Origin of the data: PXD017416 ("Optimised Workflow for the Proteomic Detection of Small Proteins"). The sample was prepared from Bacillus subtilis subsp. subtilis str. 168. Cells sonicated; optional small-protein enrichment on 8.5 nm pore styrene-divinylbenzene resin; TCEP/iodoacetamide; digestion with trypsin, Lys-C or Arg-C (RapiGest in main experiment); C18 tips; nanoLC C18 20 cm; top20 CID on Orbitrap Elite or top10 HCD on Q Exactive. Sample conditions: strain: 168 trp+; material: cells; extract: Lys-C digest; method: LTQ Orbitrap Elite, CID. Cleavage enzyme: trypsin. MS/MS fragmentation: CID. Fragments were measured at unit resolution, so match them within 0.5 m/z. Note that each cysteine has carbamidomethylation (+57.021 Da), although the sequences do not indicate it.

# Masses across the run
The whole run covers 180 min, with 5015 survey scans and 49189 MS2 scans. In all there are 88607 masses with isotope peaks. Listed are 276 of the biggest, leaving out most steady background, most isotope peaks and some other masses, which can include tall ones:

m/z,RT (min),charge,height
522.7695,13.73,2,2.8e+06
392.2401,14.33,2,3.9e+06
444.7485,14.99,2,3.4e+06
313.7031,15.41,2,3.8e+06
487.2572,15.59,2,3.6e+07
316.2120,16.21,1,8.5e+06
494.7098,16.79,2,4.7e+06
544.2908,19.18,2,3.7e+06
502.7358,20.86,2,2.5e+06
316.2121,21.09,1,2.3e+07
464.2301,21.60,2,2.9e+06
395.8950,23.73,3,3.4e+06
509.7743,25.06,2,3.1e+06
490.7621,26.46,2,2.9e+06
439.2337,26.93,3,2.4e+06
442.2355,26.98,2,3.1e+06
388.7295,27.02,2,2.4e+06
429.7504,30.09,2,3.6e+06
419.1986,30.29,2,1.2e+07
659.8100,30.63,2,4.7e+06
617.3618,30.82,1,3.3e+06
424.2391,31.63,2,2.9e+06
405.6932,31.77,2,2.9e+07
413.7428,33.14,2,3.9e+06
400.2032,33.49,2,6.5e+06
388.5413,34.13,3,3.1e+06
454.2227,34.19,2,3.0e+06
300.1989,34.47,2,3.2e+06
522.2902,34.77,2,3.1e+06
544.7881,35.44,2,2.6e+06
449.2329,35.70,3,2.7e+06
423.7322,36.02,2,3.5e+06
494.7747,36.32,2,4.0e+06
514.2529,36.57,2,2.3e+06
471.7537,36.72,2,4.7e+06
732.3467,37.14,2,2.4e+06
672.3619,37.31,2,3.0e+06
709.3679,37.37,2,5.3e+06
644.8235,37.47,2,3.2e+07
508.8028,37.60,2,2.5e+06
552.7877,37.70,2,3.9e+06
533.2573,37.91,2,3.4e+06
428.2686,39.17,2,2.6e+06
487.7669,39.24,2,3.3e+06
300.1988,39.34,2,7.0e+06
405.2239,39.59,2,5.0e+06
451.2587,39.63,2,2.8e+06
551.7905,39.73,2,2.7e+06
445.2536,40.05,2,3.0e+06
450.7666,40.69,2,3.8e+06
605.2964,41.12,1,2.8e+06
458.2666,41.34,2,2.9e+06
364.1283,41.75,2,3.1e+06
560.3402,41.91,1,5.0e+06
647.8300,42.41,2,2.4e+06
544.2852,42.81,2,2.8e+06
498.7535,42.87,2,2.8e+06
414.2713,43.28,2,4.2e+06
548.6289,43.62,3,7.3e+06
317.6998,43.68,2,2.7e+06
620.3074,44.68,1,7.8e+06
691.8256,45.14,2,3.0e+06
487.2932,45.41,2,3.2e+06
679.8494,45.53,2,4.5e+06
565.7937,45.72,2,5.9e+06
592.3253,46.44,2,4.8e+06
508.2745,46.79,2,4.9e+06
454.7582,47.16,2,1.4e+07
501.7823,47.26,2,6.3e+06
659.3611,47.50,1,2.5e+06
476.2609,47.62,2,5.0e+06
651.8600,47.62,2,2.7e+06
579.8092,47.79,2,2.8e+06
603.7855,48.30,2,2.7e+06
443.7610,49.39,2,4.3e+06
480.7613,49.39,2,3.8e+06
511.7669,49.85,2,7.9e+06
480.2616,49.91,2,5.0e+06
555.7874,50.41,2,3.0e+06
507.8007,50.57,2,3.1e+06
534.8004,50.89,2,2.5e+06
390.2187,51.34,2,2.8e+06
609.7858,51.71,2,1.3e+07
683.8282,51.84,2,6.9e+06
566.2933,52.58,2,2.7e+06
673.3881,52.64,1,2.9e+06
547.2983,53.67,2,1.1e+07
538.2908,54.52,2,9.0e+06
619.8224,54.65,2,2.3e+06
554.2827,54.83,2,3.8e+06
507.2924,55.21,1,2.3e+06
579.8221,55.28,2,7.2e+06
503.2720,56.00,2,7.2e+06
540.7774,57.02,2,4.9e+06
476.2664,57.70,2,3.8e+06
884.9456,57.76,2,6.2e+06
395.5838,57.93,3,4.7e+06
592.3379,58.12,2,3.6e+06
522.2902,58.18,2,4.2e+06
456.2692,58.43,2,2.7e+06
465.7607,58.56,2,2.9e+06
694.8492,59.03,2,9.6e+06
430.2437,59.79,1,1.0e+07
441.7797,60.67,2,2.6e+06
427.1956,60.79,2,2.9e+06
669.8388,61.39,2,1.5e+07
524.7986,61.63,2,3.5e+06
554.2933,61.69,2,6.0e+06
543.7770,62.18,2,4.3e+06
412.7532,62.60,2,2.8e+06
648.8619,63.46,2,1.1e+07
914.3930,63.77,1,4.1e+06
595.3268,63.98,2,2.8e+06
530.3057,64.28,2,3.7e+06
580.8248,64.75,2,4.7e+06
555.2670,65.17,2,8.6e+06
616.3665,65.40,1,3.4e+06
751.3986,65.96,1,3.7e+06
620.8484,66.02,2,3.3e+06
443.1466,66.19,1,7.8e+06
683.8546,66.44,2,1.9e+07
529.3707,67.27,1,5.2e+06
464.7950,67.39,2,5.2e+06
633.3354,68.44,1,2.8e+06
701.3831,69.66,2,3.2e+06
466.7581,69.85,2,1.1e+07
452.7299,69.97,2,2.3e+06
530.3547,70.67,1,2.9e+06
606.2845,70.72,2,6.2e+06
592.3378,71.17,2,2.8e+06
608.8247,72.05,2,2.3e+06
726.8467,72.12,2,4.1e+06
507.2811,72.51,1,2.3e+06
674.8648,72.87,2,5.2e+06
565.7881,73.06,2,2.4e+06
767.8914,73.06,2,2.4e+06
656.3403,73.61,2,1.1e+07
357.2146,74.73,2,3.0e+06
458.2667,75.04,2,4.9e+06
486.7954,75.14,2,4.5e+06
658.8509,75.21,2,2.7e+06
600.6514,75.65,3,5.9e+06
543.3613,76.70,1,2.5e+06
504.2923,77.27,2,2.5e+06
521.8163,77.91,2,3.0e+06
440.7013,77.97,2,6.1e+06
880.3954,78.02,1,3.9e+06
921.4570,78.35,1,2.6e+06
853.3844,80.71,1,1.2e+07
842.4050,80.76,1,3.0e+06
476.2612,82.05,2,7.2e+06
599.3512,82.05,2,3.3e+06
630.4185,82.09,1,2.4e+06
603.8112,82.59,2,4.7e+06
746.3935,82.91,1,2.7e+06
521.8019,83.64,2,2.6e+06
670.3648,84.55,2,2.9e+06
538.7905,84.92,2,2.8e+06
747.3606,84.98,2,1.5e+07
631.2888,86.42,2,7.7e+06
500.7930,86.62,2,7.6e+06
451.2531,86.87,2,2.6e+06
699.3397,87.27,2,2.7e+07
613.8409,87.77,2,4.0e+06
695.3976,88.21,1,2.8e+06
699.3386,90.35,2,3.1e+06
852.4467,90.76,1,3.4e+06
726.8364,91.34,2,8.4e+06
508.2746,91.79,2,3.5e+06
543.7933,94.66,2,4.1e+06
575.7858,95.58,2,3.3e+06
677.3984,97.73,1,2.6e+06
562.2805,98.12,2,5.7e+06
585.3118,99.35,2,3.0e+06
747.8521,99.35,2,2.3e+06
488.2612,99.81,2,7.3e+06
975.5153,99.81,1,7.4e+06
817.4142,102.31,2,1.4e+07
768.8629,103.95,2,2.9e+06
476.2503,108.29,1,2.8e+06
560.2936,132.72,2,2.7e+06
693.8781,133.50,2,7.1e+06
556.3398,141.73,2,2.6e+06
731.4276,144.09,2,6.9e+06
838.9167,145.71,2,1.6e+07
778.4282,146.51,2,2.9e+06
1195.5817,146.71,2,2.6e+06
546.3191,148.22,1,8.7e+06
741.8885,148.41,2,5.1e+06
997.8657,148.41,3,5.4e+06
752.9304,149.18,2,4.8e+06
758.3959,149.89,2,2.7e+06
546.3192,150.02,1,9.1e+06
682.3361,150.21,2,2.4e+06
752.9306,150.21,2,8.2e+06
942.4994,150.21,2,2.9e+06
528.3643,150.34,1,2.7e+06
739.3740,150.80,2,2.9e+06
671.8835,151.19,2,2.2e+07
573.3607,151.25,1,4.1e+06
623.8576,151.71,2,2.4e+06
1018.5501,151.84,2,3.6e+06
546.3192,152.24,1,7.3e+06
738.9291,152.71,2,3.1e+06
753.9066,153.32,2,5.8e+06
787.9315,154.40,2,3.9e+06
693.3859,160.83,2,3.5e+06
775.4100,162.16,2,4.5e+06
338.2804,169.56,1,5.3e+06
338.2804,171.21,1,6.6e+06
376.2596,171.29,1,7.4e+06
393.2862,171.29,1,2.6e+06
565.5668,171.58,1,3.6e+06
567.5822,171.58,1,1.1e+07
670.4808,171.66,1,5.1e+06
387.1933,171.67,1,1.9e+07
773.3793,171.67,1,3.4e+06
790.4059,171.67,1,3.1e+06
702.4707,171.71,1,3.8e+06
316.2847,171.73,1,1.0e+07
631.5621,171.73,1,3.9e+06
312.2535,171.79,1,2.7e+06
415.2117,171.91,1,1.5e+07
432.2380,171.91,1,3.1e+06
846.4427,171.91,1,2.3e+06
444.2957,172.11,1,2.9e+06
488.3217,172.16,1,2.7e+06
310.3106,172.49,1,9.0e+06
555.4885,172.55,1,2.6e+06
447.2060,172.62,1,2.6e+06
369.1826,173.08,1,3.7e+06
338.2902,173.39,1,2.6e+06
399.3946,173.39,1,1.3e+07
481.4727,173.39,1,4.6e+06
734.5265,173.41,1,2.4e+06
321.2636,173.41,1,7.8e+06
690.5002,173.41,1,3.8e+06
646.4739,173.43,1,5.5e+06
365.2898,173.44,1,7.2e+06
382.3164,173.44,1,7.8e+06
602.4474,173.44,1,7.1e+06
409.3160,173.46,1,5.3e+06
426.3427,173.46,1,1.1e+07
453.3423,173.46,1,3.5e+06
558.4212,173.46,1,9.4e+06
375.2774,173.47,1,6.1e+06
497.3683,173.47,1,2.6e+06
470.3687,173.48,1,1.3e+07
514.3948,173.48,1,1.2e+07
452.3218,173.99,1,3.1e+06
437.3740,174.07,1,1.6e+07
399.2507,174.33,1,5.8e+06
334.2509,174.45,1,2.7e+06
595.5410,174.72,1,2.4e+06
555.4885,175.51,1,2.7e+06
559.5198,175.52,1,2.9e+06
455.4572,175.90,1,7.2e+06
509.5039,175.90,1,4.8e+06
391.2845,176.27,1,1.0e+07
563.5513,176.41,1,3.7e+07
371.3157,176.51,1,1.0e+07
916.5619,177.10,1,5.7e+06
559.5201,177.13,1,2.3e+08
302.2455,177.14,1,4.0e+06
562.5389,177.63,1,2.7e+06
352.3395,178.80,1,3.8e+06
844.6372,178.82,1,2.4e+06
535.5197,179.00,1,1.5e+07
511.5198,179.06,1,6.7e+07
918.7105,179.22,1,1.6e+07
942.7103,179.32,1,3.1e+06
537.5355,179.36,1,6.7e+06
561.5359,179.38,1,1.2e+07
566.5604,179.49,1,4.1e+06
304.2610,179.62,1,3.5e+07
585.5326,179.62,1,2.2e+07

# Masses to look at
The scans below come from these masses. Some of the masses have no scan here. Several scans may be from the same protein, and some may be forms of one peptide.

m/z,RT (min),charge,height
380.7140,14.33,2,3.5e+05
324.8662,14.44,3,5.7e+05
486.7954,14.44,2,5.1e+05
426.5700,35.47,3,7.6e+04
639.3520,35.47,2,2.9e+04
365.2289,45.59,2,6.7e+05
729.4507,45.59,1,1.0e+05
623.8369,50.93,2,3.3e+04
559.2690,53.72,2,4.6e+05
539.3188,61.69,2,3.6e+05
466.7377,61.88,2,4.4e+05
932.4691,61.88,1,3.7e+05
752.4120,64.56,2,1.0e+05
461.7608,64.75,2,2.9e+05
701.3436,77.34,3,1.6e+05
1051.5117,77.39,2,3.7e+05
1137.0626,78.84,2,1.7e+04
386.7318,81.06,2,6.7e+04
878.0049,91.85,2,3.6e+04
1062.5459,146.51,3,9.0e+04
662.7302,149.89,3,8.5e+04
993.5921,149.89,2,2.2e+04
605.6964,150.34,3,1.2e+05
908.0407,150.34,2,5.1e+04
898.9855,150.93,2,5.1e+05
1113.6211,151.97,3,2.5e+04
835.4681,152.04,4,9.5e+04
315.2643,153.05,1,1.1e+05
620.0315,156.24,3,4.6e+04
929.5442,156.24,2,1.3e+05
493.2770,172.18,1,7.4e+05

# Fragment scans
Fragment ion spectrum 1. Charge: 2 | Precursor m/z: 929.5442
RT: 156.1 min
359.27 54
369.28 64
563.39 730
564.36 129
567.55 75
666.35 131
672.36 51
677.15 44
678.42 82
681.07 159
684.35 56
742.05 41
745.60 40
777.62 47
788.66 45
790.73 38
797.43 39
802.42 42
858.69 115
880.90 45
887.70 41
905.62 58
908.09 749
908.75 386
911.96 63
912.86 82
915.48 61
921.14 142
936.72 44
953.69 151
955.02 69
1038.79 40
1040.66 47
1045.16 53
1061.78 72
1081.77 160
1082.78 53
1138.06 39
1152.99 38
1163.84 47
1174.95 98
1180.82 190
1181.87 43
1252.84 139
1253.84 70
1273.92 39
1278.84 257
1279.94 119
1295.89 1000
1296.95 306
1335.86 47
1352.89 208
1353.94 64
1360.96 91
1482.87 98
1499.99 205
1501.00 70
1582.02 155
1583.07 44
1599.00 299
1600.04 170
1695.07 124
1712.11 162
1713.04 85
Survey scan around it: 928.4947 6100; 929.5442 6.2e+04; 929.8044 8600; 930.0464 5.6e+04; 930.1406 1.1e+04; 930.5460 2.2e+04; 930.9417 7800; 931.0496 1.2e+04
Fragment assignments:
  359.27 y3+ +VIK
  563.39 y5+ +GF
  678.42 y6+ +D
  777.62 y7+ +V
  905.62 y8+ +Q
  1061.78 y9+ +R
  1174.95 y10+ +L
  1273.92 y11+ +V
  1360.96 y12+ +S
  681.07 y12++
  745.60 y13++ +E
  858.69 y15++ +LL
  369.28 b3+ +[+43.0058]-VLL
  953.69 b8+
  1081.77 b9+ +Q
  1180.82 b10+ +V
  1295.89 b11+ +D
  1352.89 b12+ +G
  1499.99 b13+ +F
  1599.00 b14+ +V
  1712.11 b15+ +I
  887.70 y8-H2O+
  567.55 b5-H2O+
  666.35 b6-H2O+
  936.72 b8-NH3+
  1163.84 b10-NH3+
  1278.84 b11-NH3+
  1335.86 b12-NH3+
  1482.87 b13-NH3+
  1582.02 b14-NH3+
  1695.07 b15-NH3+
  564.36 y5+ isotope
  1082.78 b9+ isotope
  1181.87 b10+ isotope
  1279.94 b11-NH3+ isotope
  1296.95 b11+ isotope
  1353.94 b12+ isotope
  1501.00 b13+ isotope
  1583.07 b14-NH3+ isotope
  1600.04 b14+ isotope
  1713.04 b15+ isotope
Ranking:
#1 [+43.0058]-VLLESVLRQVDGFVIK (prob. 90%)
From: Aconitate hydratase A (citB, P09339)

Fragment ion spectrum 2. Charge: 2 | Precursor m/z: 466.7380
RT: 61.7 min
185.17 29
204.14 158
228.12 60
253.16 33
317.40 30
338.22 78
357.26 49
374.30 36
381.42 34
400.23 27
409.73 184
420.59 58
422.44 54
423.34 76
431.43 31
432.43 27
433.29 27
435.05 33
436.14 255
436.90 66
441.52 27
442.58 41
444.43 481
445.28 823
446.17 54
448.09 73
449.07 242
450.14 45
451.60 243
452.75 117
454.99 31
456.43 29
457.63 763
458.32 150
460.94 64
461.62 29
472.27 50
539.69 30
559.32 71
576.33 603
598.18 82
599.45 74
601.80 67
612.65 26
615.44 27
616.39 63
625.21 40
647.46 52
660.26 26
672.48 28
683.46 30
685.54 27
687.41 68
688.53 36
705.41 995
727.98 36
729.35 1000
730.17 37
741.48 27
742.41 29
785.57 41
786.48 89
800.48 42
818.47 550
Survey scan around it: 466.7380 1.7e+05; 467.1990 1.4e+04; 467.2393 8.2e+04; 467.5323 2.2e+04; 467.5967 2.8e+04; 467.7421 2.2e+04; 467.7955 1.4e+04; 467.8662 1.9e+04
Fragment assignments:
  204.14 y2+ +GK
  317.40 y3+ +I
  374.30 y4+ +G
  576.33 y6+ +DS
  705.41 y7+ +E
  818.47 y8+ +L
  409.73 y8++
  228.12 b2+ +[+43.0058]-AL
  472.27 b4+ +ED
  616.39 b6+ +SG
  729.35 b7+ +I
  786.48 b8+ +G
  687.41 y7-H2O+
  800.48 y8-H2O+
  598.18 b6-H2O+
  457.63 p-H2O++
  688.53 y7-H2O+ isotope
  730.17 b7+ isotope
Ranking:
#1 [+43.0058]-ALEDSGIGK (prob. 85%)
From: Aconitate hydratase A (citB, P09339)

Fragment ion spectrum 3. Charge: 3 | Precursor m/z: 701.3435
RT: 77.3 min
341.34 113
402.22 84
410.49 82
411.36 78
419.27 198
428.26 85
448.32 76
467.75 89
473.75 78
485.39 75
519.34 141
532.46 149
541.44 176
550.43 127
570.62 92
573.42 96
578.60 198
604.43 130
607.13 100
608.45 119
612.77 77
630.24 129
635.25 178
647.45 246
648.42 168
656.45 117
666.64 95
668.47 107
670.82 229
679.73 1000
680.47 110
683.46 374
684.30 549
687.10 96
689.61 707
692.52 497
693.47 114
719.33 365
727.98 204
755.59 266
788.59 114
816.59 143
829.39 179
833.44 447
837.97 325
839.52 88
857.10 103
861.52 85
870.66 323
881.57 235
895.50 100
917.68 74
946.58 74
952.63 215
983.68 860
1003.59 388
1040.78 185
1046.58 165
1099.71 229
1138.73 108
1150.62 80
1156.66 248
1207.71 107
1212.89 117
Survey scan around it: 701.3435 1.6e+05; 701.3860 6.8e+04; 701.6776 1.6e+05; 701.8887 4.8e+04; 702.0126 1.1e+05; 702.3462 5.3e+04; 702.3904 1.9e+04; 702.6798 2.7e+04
Fragment assignments:
  519.34 y4+
  648.42 y5+ +E
  719.33 y6+ +A
  833.44 y7+ +N
  946.58 y8+ +L
  473.75 y8++
  1003.59 y9+ +G
  1150.62 y10+ +F
  1207.71 y11+ +G
  604.43 y11++
  668.47 y12++ +Q
  837.97 y16++
  881.57 y17++ +S
  341.34 b3+ +QLV
  428.26 b4+ +S
  895.50 b9+
  448.32 b9++
  952.63 b10+ +G
  1099.71 b11+ +F
  550.43 b11++
  1156.66 b12+ +G
  692.52 b14++ +LN
  727.98 b15++ +A
  857.10 b17++ +EE
  541.44 b11-H2O++
  683.46 b14-H2O++
Ranking:
#1 QLVSPAGNQGFGLNAEEENK (prob. 99%)
From: Aconitate hydratase A (citB, P09339)

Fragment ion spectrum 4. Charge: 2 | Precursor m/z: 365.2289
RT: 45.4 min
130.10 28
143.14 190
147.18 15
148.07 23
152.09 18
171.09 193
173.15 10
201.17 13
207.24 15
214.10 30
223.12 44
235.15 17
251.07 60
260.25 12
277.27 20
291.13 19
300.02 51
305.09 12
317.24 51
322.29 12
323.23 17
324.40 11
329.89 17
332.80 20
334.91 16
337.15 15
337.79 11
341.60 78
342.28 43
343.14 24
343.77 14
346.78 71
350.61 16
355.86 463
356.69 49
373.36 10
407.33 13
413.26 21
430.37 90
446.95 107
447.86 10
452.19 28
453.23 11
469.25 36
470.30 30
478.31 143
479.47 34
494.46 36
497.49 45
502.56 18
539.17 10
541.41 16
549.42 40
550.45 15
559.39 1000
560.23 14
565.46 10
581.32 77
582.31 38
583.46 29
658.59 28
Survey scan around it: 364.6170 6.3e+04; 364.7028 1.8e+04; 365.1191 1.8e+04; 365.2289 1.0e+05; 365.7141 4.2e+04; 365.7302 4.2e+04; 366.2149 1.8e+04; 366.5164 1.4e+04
Fragment assignments:
  317.24 y3+ +GLK
  430.37 y4+ +L
  559.39 y5+ +E
  658.59 y6+ +V
  171.09 b2+ +AV
  413.26 b4+ +EL
  470.30 b5+ +G
  130.10 y1-NH3+
  452.19 b5-H2O+
  143.14 a2+
  355.86 p-H2O++
  453.23 b5-H2O+ isotope
  560.23 y5+ isotope
Ranking:
#1 AVELGLK (prob. 99%)
From: Aconitate hydratase A (citB, P09339)

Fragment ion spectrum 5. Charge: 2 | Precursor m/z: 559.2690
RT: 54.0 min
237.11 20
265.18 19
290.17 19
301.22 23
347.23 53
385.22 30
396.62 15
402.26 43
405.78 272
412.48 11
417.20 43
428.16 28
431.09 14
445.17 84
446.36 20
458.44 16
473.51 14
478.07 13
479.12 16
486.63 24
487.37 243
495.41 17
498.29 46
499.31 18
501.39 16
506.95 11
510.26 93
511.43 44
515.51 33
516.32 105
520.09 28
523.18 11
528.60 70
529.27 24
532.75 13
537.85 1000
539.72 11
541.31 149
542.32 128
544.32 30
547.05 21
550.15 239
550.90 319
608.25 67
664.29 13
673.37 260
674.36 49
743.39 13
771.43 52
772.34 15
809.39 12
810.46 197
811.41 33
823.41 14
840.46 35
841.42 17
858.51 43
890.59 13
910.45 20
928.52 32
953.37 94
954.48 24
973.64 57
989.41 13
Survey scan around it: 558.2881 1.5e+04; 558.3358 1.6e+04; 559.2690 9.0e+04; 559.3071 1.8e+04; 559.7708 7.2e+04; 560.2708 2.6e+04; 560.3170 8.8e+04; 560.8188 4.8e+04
Fragment assignments:
  347.23 y3+ +SLK
  510.26 y4+ +Y
  673.37 y5+ +Y
  810.46 y6+ +H
  405.78 y6++
  973.64 y7+ +Y
  487.37 y7++
  445.17 b3+ +[+43.0058]-TYH
  608.25 b4+ +Y
  771.43 b5+ +Y
  428.16 b3-NH3+
  840.46 b6-H2O+
  953.37 b7-H2O+
  417.20 a3+
  550.15 p-H2O++
  446.36 b3+ isotope
  674.36 y5+ isotope
  772.34 b5+ isotope
  811.41 y6+ isotope
  841.42 b6-H2O+ isotope
  954.48 b7-H2O+ isotope
Ranking:
#1 [+43.0058]-TYHYYSLK (prob. 85%)
From: Aconitate hydratase A (citB, P09339)

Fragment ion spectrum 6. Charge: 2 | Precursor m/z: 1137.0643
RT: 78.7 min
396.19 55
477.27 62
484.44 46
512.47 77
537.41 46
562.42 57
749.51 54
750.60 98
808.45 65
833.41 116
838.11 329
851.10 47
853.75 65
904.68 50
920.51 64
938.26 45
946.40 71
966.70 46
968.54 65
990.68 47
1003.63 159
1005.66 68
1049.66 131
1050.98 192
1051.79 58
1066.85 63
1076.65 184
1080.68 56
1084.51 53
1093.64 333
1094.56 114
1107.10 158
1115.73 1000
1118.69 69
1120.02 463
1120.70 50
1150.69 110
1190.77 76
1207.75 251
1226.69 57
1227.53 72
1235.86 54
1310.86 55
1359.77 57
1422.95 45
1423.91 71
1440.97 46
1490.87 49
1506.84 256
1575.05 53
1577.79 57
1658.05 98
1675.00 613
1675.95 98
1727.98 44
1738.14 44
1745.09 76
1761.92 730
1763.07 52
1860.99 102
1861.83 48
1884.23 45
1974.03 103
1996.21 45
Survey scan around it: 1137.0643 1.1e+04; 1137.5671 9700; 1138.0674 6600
Relative to scan 3, this peptide measures about 171.11 Da heavier. The peaks in common include scan 3's y7+, y9+, y10+, y11+ and y16++. Moved by the same mass: scan 3's b3+ to 512.47 (b4+ here).
Fragment assignments:
  833.41 y7+
  1003.63 y9+ +GL
  1150.69 y10+ +F
  1207.75 y11+ +G
  1506.84 y14+ +GNQ
  1577.79 y15+ +A
  1675.00 y16+ +P
  838.11 y16++
  1761.92 y17+ +S
  1860.99 y18+ +V
  1974.03 y19+ +L
  512.47 b4+
  562.42 b11++
  1440.97 b14+ +FGL
  1190.77 y11-NH3+
  749.51 b7-H2O+
  750.60 b7-NH3+
  920.51 b9-H2O+
  1049.66 b10-NH3+
  1310.86 b13-NH3+
  1422.95 b14-H2O+
  1423.91 b14-NH3+
  1996.21 b19-NH3+
  484.44 a4+
  1675.95 y16+ isotope
  1763.07 y17+ isotope
  1861.83 y18+ isotope
Ranking:
#1 [+43.0058]-KQLVSPAGNQGFGLNAEEENK (prob. 85%)
#2 K[+43.0058]QLVSPAGNQGFGLNAEEENK (prob. 5%)
These differ only in where the modification sits.
From: Aconitate hydratase A (citB, P09339)

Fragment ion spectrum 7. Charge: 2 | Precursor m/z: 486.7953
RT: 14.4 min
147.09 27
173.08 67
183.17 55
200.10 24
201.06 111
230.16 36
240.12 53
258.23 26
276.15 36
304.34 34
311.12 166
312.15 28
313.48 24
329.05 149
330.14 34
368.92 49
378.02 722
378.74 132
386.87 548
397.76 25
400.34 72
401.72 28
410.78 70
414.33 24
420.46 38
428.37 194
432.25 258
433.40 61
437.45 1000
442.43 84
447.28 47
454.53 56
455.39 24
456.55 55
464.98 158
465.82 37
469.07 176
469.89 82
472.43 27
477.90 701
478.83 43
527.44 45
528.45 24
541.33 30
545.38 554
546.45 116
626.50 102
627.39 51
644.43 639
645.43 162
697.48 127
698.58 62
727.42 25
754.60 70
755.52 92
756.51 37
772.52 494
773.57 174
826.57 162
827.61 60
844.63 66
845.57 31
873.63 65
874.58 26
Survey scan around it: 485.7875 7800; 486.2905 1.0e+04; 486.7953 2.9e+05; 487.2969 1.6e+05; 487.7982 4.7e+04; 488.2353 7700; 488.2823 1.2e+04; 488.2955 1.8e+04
Fragment assignments:
  147.09 y1+ +K
  276.15 y2+ +E
  432.25 y3+ +R
  545.38 y4+ +L
  644.43 y5+ +V
  772.52 y6+ +Q
  386.87 y6++
  873.63 y7+ +T
  437.45 y7++
  201.06 b2+ +VT
  428.37 b4+ +QV
  541.33 b5+ +L
  697.48 b6+ +R
  826.57 b7+ +E
  258.23 y2-H2O+
  414.33 y3-H2O+
  527.44 y4-H2O+
  626.50 y5-H2O+
  755.52 y6-NH3+
  183.17 b2-H2O+
  311.12 b3-H2O+
  173.08 a2+
  400.34 a4+
  477.90 p-H2O++
  433.40 y3+ isotope
  546.45 y4+ isotope
  645.43 y5+ isotope
  698.58 b6+ isotope
  756.51 y6-NH3+ isotope
  773.57 y6+ isotope
  827.61 b7+ isotope
  874.58 y7+ isotope
Ranking:
#1 VTQVLREK (prob. 99%)
From: Aconitate hydratase A (citB, P09339)

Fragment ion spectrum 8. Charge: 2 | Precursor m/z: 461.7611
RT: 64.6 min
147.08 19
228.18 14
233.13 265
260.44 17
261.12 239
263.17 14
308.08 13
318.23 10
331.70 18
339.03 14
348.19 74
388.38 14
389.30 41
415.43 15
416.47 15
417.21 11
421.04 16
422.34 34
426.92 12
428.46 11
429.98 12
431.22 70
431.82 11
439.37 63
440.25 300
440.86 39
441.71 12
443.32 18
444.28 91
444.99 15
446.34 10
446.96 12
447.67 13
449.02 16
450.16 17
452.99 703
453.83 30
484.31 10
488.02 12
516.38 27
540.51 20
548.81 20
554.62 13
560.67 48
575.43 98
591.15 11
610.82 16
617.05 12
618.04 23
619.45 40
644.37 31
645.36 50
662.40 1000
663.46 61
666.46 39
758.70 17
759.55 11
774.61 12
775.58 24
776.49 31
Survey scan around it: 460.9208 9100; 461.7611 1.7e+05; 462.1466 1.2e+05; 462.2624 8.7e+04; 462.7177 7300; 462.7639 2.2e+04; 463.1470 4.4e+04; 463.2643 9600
Fragment assignments:
  389.30 y3+ +AK[+43.0058]K
  575.43 y4+ +W
  662.40 y5+ +S
  775.58 y6+ +L
  261.12 b2+ +FL
  348.19 b3+ +S
  776.49 b6+ +WAK[+43.0058]
  644.37 y5-H2O+
  645.36 y5-NH3+
  516.38 b4-H2O+
  233.13 a2+
  452.99 p-H2O++
  663.46 y5+ isotope
Ranking:
#1 FLSWAK[+43.0058]K (prob. 90%)
From: Aconitate hydratase A (citB, P09339) (or a close relative)

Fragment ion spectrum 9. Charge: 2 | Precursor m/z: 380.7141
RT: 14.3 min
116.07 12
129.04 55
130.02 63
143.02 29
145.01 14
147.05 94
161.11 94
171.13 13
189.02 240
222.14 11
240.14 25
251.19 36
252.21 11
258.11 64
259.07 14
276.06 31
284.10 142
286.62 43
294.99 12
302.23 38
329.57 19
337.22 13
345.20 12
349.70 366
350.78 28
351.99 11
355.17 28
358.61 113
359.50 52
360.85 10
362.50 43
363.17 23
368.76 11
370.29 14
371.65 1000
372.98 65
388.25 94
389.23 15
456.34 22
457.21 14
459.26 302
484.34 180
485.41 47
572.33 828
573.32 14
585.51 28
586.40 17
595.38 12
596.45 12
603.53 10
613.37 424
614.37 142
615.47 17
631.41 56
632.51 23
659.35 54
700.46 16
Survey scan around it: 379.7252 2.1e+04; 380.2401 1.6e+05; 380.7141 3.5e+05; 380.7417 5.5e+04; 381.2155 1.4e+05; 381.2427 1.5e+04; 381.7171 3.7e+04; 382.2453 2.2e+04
Fragment assignments:
  147.05 y1+ +K
  388.25 y4+ +PGS
  459.26 y5+ +A
  572.33 y6+ +L
  286.62 y6++
  659.35 y7+ +S
  189.02 b2+ +TS
  302.23 b3+ +L
  129.04 y1-H2O+
  130.02 y1-NH3+
  284.10 b3-H2O+
  355.17 b4-H2O+
  161.11 a2+
  371.65 p-H2O++
  389.23 y4+ isotope
  573.32 y6+ isotope
Ranking:
#1 TSLAPGSK (prob. 99%)
From: Aconitate hydratase A (citB, P09339)

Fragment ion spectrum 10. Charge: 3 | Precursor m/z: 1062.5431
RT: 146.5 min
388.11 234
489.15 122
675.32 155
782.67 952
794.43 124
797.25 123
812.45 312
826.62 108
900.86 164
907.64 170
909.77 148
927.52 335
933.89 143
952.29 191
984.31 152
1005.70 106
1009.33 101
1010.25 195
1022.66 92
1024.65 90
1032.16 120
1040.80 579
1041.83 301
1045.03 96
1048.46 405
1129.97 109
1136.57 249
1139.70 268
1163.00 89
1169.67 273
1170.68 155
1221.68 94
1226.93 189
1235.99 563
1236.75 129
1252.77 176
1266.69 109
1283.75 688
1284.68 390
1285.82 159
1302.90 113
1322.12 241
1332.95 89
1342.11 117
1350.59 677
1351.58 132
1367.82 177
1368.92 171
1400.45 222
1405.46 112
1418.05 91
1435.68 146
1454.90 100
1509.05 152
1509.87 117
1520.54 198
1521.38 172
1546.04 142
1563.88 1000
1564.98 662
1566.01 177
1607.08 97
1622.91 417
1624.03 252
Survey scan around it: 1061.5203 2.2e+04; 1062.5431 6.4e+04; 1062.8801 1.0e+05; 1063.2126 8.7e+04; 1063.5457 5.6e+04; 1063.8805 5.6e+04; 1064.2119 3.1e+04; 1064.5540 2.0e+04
Fragment assignments:
  675.32 y6+
  812.45 y7+ +H
  927.52 y8+ +D
  1040.80 y9+ +I
  1139.70 y10+ +V
  1252.77 y11+ +L
  1367.82 y12+ +D
  1563.88 y14+ +PV
  782.67 y14++
  952.29 y17++ +PEI
  1009.33 y18++ +N
  1235.99 y22++
  1322.12 y24++ +GD
  1350.59 y25++ +G
  933.89 y26+++ +V
  1435.68 y27++ +A
  388.11 b4+
  1169.67 b12+
  1283.75 b13+ +N
  1622.91 b16+ +PEI
  1520.54 b29++
  1022.66 y9-H2O+
  1226.93 y22-H2O++
  1266.69 b13-NH3+
  900.86 y25+++ or b18-H2O++
  1129.97 y20++ or b22++
  1041.83 y9+ isotope
  1170.68 b12+ isotope
  1284.68 b13+ isotope
  1368.92 y12+ isotope
  1564.98 y14+ isotope
  1624.03 b16+ isotope
Ranking:
#1 [+43.0058]-AMAAVGGDPDKINPEIPVDLVIDHSVQVDK (prob. 65%)
From: Aconitate hydratase A (citB, P09339), if the peptide is right

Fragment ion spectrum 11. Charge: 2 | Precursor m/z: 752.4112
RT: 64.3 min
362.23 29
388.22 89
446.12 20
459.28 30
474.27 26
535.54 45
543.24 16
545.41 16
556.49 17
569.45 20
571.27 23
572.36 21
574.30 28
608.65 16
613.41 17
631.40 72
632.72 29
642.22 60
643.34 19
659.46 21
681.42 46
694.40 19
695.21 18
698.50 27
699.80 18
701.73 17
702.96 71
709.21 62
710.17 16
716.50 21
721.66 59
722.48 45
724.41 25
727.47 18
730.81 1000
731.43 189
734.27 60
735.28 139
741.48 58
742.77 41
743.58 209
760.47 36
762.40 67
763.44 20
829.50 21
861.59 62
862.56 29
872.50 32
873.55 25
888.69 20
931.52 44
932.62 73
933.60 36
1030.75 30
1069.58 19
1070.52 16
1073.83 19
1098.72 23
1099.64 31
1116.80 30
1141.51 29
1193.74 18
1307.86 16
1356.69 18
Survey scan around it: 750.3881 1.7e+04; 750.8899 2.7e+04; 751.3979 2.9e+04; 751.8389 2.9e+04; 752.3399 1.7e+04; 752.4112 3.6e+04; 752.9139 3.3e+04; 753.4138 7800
Compared with scan 9, the neutral mass is about 743.39 Da heavier. The peaks in common include scan 9's y4+, y5+, y6+ and y7+. Moved by the same mass: scan 9's b2+ to 932.62 (b8+ here).
Fragment assignments:
  388.22 y4+
  459.28 y5+ +A
  572.36 y6+ +L
  659.46 y7+ +S
  760.47 y8+ +T
  931.52 y9+ +K[+43.0058]
  1030.75 y10+ +V
  702.96 y13++ +PNY
  474.27 b4+
  932.62 b8+
  727.47 b6-NH3+
  1098.72 b10-H2O+
  1099.64 b10-NH3+
  716.50 a6+
  743.58 p-H2O++
  933.60 b8+ isotope
Ranking:
#1 VPNYVK[+43.0058]TSLAPGSK (prob. 85%)
From: Aconitate hydratase A (citB, P09339)

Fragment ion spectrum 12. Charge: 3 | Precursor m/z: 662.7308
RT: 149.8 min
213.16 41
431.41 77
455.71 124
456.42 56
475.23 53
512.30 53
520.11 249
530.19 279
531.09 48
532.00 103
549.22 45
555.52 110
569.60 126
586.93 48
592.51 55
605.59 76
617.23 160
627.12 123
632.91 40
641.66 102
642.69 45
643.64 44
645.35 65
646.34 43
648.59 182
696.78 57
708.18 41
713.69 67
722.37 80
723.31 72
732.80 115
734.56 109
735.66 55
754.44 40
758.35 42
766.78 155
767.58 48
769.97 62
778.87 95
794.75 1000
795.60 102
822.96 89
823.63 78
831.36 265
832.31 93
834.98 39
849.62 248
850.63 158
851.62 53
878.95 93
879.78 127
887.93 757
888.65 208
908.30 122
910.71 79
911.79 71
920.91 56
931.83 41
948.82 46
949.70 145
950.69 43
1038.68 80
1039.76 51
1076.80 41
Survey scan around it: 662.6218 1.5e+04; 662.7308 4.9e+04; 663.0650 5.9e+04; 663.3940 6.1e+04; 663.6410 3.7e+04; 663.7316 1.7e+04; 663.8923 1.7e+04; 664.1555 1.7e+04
Fragment assignments:
  431.41 y3+ +IK[+43.0058]K
  734.56 y6+ +GFV
  849.62 y7+ +D
  948.82 y8+ +V
  1076.80 y9+ +Q
  617.23 y10++ +R
  766.78 y13++ +SVL
  831.36 y14++ +E
  887.93 y15++ +L
  213.16 b2+ +VL
  641.66 b6+
  754.44 b7+ +L
  910.71 b8+ +R
  1038.68 b9+ +Q
  520.11 b9++
  569.60 b10++ +V
  627.12 b11++ +D
  778.87 b14++ +GFV
  920.91 b16++ +IK[+43.0058]
  642.69 b6+ isotope
  735.66 y6+ isotope
  850.63 y7+ isotope
  1039.76 b9+ isotope
Ranking:
#1 VLLESVLRQVDGFVIK[+43.0058]K (prob. 90%)
From: Aconitate hydratase A (citB, P09339)

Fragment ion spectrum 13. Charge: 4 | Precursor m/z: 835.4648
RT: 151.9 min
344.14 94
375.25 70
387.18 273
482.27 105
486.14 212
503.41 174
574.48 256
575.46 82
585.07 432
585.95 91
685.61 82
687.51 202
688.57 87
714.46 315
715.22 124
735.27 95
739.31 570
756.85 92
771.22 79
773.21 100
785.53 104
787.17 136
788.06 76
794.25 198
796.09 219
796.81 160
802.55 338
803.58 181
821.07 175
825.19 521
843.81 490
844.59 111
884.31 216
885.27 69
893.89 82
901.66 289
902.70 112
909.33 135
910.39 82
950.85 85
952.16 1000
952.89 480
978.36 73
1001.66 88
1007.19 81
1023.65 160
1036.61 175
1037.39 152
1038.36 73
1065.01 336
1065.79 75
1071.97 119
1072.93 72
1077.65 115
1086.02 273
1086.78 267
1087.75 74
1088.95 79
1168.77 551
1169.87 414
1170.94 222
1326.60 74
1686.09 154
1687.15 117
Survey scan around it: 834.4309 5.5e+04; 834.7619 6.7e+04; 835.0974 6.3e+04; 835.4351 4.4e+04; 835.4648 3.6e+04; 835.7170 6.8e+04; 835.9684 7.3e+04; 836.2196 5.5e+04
Fragment assignments:
  503.41 y4+
  574.48 y5+ +A
  687.51 y6+ +L
  802.55 y7+ +D
  901.66 y8+ +V
  1168.77 y11+ +PAV
  585.07 y11++
  787.17 y15++
  714.46 y20+++
  952.16 y26+++
  1023.65 y28+++ +DV
  387.18 b3+ +[+43.0058]-DID
  486.14 b4+ +V
  884.31 b15++
  1036.61 b18++ +FTG
  1086.02 b19++ +V
  756.85 b20+++ +P
  1326.60 b24++
  1065.01 b29+++
  785.53 y7-NH3+
  575.46 y5+ isotope
  688.57 y6+ isotope
  803.58 y7+ isotope
  902.70 y8+ isotope
  1169.87 y11+ isotope
Ranking:
#1 [+43.0058]-DIDVPFKPSRVILQDFTGVPAVVDLASLRK (prob. 75%)
From: Aconitate hydratase A (citB, P09339), if the peptide is right

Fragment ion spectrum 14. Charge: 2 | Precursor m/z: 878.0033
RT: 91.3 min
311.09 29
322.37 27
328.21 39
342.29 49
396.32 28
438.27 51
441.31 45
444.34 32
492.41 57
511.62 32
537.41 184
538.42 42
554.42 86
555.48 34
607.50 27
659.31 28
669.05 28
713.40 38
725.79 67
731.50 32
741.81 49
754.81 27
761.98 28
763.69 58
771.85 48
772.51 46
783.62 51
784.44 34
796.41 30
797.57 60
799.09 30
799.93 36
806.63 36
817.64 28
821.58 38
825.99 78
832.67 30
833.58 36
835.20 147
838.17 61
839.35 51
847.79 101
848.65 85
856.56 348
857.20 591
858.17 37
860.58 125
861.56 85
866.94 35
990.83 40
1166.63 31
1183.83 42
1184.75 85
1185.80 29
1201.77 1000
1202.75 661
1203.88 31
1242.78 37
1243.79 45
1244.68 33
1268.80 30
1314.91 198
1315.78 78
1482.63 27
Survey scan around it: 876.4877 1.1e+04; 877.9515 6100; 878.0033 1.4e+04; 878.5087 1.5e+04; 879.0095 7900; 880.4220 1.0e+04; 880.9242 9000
Fragment assignments:
  444.34 y4+
  731.50 y7+ +ATD
  832.67 y8+ +T
  990.83 y10+ +GT
  1201.77 y12+ +PN
  1314.91 y13+ +L
  441.31 b4+
  554.42 b5+ +L
  1183.83 y12-H2O+
  1184.75 y12-NH3+
  537.41 b5-NH3+
  538.42 b5-NH3+ isotope
  555.48 b5+ isotope
  1185.80 y12-NH3+ isotope
  1202.75 y12+ isotope
  1315.78 y13+ isotope
Ranking:
#1 [+43.0058]-LVGKLPNGTTATDLALK (prob. 65%)
#2 LVGK[+43.0058]LPNGTTATDLALK (prob. 20%)
These differ only in where the modification sits.
From: Aconitate hydratase A (citB, P09339)

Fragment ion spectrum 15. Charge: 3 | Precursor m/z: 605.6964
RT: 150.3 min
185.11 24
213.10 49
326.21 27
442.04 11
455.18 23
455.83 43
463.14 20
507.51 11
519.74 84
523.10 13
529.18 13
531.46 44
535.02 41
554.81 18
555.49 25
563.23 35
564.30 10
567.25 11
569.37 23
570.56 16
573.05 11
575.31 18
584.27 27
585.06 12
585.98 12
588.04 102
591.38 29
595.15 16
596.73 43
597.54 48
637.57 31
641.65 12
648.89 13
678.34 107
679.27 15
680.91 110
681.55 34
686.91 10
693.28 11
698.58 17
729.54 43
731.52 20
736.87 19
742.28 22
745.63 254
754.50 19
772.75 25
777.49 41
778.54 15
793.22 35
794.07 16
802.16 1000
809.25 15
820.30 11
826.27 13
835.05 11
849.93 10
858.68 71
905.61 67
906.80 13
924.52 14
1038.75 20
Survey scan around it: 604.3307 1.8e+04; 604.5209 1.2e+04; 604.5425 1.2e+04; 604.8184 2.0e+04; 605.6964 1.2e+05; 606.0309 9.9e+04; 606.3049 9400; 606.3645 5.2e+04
Relative to scan 1, the neutral mass is about 43.01 Da lighter. Shared peaks include scan 1's y5+, y6+, y7+, y8+, y12++, y13++ and y15++. Moved by the same mass: that scan's b3+ to 326.21.
Fragment assignments:
  563.23 y5+
  678.34 y6+ +D
  777.49 y7+ +V
  905.61 y8+ +Q
  531.46 y9++ +R
  588.04 y10++ +L
  637.57 y11++ +V
  680.91 y12++ +S
  745.63 y13++ +E
  802.16 y14++ +L
  858.68 y15++ +L
  213.10 b2+ +VL
  326.21 b3+ +L
  455.18 b4+ +E
  455.83 b8++
  519.74 b9++ +Q
  569.37 b10++ +V
  185.11 a2+
  564.30 y5+ isotope
  679.27 y6+ isotope
  778.54 y7+ isotope
  906.80 y8+ isotope
Ranking:
#1 VLLESVLRQVDGFVIK (prob. 99%)
From: Aconitate hydratase A (citB, P09339)

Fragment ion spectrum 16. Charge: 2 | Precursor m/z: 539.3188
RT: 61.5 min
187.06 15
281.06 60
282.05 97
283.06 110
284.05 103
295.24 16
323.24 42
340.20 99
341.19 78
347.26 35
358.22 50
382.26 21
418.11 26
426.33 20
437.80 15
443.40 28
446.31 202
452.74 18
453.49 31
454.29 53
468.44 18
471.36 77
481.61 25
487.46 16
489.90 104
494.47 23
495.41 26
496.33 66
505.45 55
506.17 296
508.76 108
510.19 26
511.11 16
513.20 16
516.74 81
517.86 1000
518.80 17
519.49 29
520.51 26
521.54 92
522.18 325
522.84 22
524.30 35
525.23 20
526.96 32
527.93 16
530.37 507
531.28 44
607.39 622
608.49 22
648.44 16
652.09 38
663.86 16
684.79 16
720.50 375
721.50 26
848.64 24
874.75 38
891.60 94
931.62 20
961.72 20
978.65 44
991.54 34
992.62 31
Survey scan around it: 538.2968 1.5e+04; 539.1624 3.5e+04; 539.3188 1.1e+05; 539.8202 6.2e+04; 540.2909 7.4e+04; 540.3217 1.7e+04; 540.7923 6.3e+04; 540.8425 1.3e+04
Fragment assignments:
  347.26 y3+ +SIK
  607.39 y5+ +PY
  720.50 y6+ +L
  891.60 y7+ +K[+43.0058]
  446.31 y7++
  978.65 y8+ +S
  489.90 y8++
  358.22 b3+ +VSK[+43.0058]
  471.36 b4+ +L
  931.62 b8+
  340.20 b3-H2O+
  454.29 b4-NH3+
  443.40 a4+
  530.37 p-H2O++
  608.49 y5+ isotope
  721.50 y6+ isotope
Ranking:
#1 VSK[+43.0058]LPYSIK (prob. 90%)
From: Aconitate hydratase A (citB, P09339)

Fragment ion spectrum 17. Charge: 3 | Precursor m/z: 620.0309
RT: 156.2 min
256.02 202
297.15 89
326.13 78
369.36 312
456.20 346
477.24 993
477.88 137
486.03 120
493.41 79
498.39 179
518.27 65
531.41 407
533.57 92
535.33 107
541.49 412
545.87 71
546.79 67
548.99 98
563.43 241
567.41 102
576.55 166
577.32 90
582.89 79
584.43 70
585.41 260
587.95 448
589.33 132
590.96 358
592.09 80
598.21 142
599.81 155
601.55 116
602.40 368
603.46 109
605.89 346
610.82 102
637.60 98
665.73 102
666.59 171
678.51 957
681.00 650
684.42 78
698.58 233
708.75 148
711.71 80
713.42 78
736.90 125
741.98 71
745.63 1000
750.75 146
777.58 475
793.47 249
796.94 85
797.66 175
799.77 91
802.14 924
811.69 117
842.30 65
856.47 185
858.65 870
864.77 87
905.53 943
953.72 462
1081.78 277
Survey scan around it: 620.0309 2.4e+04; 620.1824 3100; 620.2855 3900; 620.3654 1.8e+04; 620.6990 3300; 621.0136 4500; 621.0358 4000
Same neutral mass as scan 1, in a different charge state and at about the same time. Shared peaks include scan 1's b9+, y5+, y6+, y7+, y8+, y12++, y13++ and y15++.
Fragment assignments:
  563.43 y5+
  678.51 y6+ +D
  777.58 y7+ +V
  905.53 y8+ +Q
  531.41 y9++ +R
  587.95 y10++ +L
  637.60 y11++ +V
  681.00 y12++ +S
  745.63 y13++ +E
  802.14 y14++ +L
  535.33 y14+++
  858.65 y15++ +L
  369.36 b3+ +[+43.0058]-VLL
  498.39 b4+ +E
  585.41 b5+ +S
  684.42 b6+ +V
  797.66 b7+ +L
  953.72 b8+ +R
  477.24 b8++
  1081.78 b9+ +Q
  541.49 b9++
  590.96 b10++ +V
  750.75 b13++ +DGF
  856.47 b15++ +VI
  567.41 b5-H2O+
Ranking:
#1 [+43.0058]-VLLESVLRQVDGFVIK (prob. 90%)
From: Aconitate hydratase A (citB, P09339)

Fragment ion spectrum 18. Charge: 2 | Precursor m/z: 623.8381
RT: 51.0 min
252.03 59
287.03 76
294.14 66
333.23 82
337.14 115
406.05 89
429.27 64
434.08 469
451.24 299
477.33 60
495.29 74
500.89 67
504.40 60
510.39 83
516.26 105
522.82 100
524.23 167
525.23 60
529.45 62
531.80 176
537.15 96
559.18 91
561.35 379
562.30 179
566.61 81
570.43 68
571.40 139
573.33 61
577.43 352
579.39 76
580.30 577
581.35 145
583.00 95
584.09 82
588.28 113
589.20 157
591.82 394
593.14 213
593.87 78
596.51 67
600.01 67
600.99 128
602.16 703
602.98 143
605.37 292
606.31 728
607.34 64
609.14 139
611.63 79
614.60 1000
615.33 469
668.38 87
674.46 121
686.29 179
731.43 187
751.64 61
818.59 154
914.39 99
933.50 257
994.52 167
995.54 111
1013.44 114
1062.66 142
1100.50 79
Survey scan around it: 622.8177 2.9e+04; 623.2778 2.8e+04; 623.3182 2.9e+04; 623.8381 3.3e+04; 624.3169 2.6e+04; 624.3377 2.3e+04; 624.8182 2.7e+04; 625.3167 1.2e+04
Fragment assignments:
  333.23 y3+ +VSK
  504.40 y4+ +K[+43.0058]
  561.35 y5+ +G
  674.46 y6+ +I
  731.43 y7+ +G
  818.59 y8+ +S
  933.50 y9+ +D
  1062.66 y10+ +E
  531.80 y10++
  588.28 y11++ +L
  429.27 b4+
  516.26 b5+ +S
  573.33 b6+ +G
  686.29 b7+ +I
  914.39 b9+ +GK[+43.0058]
  1013.44 b10+ +V
  1100.50 b11+ +S
  579.39 y11-H2O++
  668.38 b7-H2O+
  614.60 p-H2O++
  562.30 y5+ isotope
Ranking:
#1 ALEDSGIGK[+43.0058]VSK (prob. 90%)
From: Aconitate hydratase A (citB, P09339)

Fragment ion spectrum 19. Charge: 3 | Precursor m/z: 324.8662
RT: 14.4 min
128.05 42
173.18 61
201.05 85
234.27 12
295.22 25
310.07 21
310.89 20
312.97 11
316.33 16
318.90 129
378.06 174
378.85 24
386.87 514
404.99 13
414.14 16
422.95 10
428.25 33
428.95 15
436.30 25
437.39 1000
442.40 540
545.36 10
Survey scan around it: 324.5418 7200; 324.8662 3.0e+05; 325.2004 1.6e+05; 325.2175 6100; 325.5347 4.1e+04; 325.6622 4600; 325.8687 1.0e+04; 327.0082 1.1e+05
The same neutral mass as scan 7, at another charge and at about the same time. Recurring here: that scan's b2+, b4+, y4+, y6++ and y7++.
Fragment assignments:
  545.36 y4+
  386.87 y6++ +QV
  437.39 y7++ +T
  201.05 b2+ +VT
  428.25 b4+ +QV
  173.18 a2+
  378.06 y6-H2O++ or y6-NH3++
  318.90 p-H2O+++
Ranking:
#1 VTQVLREK (prob. 99%)
From: Aconitate hydratase A (citB, P09339)

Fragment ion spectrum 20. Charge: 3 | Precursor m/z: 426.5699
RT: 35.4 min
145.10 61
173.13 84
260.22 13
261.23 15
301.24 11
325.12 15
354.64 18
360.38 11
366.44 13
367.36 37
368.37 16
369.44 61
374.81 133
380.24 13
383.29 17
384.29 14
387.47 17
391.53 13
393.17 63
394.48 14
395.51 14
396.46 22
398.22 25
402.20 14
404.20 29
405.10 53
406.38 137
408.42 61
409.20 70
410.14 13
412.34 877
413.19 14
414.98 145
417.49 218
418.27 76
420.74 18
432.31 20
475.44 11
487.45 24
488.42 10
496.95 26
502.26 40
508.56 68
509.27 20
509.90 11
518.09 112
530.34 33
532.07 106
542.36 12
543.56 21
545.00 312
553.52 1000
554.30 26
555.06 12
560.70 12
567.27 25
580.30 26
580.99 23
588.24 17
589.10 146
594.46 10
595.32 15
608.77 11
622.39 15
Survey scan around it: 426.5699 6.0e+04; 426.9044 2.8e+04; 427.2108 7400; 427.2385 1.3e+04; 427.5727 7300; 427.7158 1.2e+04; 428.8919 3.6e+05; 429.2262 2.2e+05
Fragment assignments:
  502.26 y4+
  374.81 y6++ +VF
  432.31 y7++ +D
  518.09 y8++ +K[+43.0058]
  553.52 y9++ +A
  589.10 y10++ +A
  173.13 b2+ +TA
  530.34 b5+ +AK[+43.0058]D
  398.22 b4-NH3+
  145.10 a2+
Ranking:
#1 TAAK[+43.0058]DVFQARK (prob. 85%)
From: Aconitate hydratase A (citB, P09339)

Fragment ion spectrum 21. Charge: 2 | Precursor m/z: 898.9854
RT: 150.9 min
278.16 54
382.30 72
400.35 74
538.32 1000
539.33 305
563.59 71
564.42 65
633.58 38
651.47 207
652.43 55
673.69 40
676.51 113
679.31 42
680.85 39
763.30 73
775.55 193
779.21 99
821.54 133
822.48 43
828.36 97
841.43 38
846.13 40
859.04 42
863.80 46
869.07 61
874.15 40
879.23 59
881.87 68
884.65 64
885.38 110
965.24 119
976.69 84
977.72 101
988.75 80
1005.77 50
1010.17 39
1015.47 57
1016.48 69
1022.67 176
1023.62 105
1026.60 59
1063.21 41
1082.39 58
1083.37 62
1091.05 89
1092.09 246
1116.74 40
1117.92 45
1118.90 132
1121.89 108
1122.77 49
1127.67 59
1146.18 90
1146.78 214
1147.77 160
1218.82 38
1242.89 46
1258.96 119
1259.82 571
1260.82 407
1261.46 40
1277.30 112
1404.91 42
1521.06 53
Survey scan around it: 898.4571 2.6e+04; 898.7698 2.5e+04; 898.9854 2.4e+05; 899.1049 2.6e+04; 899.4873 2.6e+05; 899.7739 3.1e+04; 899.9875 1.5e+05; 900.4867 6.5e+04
Fragment assignments:
  278.16 y2+ +MK
  538.32 y4+ +PY
  651.47 y5+ +L
  821.54 y7+ +GL
  1022.67 y9+ +NS
  1121.89 y10+ +V
  828.36 y15++
  400.35 b4+
  676.51 b6+ +YL
  775.55 b7+ +V
  976.69 b9+ +NS
  1146.78 b11+ +GL
  1259.82 b12+ +L
  382.30 b4-H2O+
  1242.89 b12-NH3+
  539.33 y4+ isotope
  652.43 y5+ isotope
  822.48 y7+ isotope
  1023.62 y9+ isotope
  1122.77 y10+ isotope
  1147.77 b11+ isotope
  1260.82 b12+ isotope
Ranking:
#1 [+43.0058]-VVTGYLVNSGLLPYMK (prob. 90%)
From: Aconitate hydratase A (citB, P09339)

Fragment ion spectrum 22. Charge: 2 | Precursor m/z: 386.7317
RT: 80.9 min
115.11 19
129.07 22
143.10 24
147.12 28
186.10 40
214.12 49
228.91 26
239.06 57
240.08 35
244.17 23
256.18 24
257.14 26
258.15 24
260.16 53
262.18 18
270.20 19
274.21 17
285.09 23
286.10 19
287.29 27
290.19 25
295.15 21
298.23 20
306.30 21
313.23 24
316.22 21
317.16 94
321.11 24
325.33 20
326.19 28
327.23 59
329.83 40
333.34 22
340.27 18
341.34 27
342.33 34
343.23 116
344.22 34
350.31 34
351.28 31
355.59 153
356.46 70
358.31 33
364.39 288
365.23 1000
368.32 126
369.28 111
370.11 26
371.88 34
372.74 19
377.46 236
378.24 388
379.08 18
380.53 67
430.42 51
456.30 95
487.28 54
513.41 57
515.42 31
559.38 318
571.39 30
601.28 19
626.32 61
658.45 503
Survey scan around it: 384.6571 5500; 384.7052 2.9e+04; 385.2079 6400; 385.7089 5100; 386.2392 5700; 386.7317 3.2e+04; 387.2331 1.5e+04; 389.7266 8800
Relative to scan 4, this peptide measures about 43.01 Da heavier. The peaks in common include scan 4's y3+, y4+, y5+ and y6+. Shifted by that mass: that scan's b2+ to 214.12, b4+ to 456.30, b5+ to 513.41.
Fragment assignments:
  147.12 y1+ +K
  260.16 y2+ +L
  317.16 y3+ +G
  430.42 y4+ +L
  559.38 y5+ +E
  658.45 y6+ +V
  214.12 b2+ +[+43.0058]-AV
  343.23 b3+ +E
  456.30 b4+ +L
  513.41 b5+ +G
  626.32 b6+ +L
  186.10 a2+
  377.46 p-H2O++
Ranking:
#1 [+43.0058]-AVELGLK (prob. 85%)
From: Aconitate hydratase A (citB, P09339)

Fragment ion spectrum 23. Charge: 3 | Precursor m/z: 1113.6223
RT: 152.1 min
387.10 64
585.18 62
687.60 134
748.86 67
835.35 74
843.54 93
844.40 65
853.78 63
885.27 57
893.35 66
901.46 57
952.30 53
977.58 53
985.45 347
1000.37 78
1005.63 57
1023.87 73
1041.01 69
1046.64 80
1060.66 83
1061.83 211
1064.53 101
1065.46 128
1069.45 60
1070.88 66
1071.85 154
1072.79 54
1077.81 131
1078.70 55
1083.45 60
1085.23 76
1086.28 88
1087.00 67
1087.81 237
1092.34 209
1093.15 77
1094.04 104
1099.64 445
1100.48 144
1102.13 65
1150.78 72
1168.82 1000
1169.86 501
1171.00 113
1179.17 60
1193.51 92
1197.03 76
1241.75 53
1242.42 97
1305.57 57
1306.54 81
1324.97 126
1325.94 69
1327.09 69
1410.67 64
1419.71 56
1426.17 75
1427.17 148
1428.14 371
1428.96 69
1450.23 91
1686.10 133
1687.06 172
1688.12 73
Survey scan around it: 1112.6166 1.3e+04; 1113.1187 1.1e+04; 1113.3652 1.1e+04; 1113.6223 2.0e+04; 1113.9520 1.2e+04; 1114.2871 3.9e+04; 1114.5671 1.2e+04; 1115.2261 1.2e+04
Fragment assignments: none made
Ranking: no peptide assigned

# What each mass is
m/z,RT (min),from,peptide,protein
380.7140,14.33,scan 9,TSLAPGSK,citB
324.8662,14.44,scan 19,VTQVLREK,citB
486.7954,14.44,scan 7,VTQVLREK,citB
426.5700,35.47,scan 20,TAAK[+43.0058]DVFQARK,citB
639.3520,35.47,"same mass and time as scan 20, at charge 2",TAAK[+43.0058]DVFQARK,citB
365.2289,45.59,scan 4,AVELGLK,citB
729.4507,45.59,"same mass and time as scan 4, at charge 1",AVELGLK,citB
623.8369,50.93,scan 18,ALEDSGIGK[+43.0058]VSK,citB
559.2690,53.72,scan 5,[+43.0058]-TYHYYSLK,citB
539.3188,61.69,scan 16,VSK[+43.0058]LPYSIK,citB
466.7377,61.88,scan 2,[+43.0058]-ALEDSGIGK,citB
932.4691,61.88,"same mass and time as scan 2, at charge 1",[+43.0058]-ALEDSGIGK,citB
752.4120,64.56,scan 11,VPNYVK[+43.0058]TSLAPGSK,citB
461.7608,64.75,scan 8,FLSWAK[+43.0058]K,citB (or a close relative)
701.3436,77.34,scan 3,QLVSPAGNQGFGLNAEEENK,citB
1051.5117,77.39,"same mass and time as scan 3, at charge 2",QLVSPAGNQGFGLNAEEENK,citB
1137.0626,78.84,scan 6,[+43.0058]-KQLVSPAGNQGFGLNAEEENK (site uncertain),citB
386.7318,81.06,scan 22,[+43.0058]-AVELGLK,citB
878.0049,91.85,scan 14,[+43.0058]-LVGKLPNGTTATDLALK (site uncertain),citB
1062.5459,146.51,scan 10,[+43.0058]-AMAAVGGDPDKINPEIPVDLVIDHSVQVDK (uncertain),"citB, if the peptide is right"
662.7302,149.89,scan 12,VLLESVLRQVDGFVIK[+43.0058]K,citB
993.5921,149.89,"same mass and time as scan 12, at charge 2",VLLESVLRQVDGFVIK[+43.0058]K,citB
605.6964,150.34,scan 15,VLLESVLRQVDGFVIK,citB
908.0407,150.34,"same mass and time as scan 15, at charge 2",VLLESVLRQVDGFVIK,citB
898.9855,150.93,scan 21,[+43.0058]-VVTGYLVNSGLLPYMK,citB
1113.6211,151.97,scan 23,unknown,-
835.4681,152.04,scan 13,[+43.0058]-DIDVPFKPSRVILQDFTGVPAVVDLASLRK (uncertain),"citB, if the peptide is right"
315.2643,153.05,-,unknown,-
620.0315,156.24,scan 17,[+43.0058]-VLLESVLRQVDGFVIK,citB
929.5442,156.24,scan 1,[+43.0058]-VLLESVLRQVDGFVIK,citB
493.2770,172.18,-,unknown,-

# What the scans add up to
- Scans 1, 2, 3, 4, 5, 6, 7, 8, 9, 11, 12, 14, 15, 16, 17, 18, 19, 20, 21 and 22: 16 peptides of Aconitate hydratase A (citB, P09339). These scans cover residues 7-17, 25-67, 166-172, 261-285, 403-423 and 469-505 of its 909 residues. 1 of the peptides could also come from a close relative. Scans 10 and 13 may belong here too.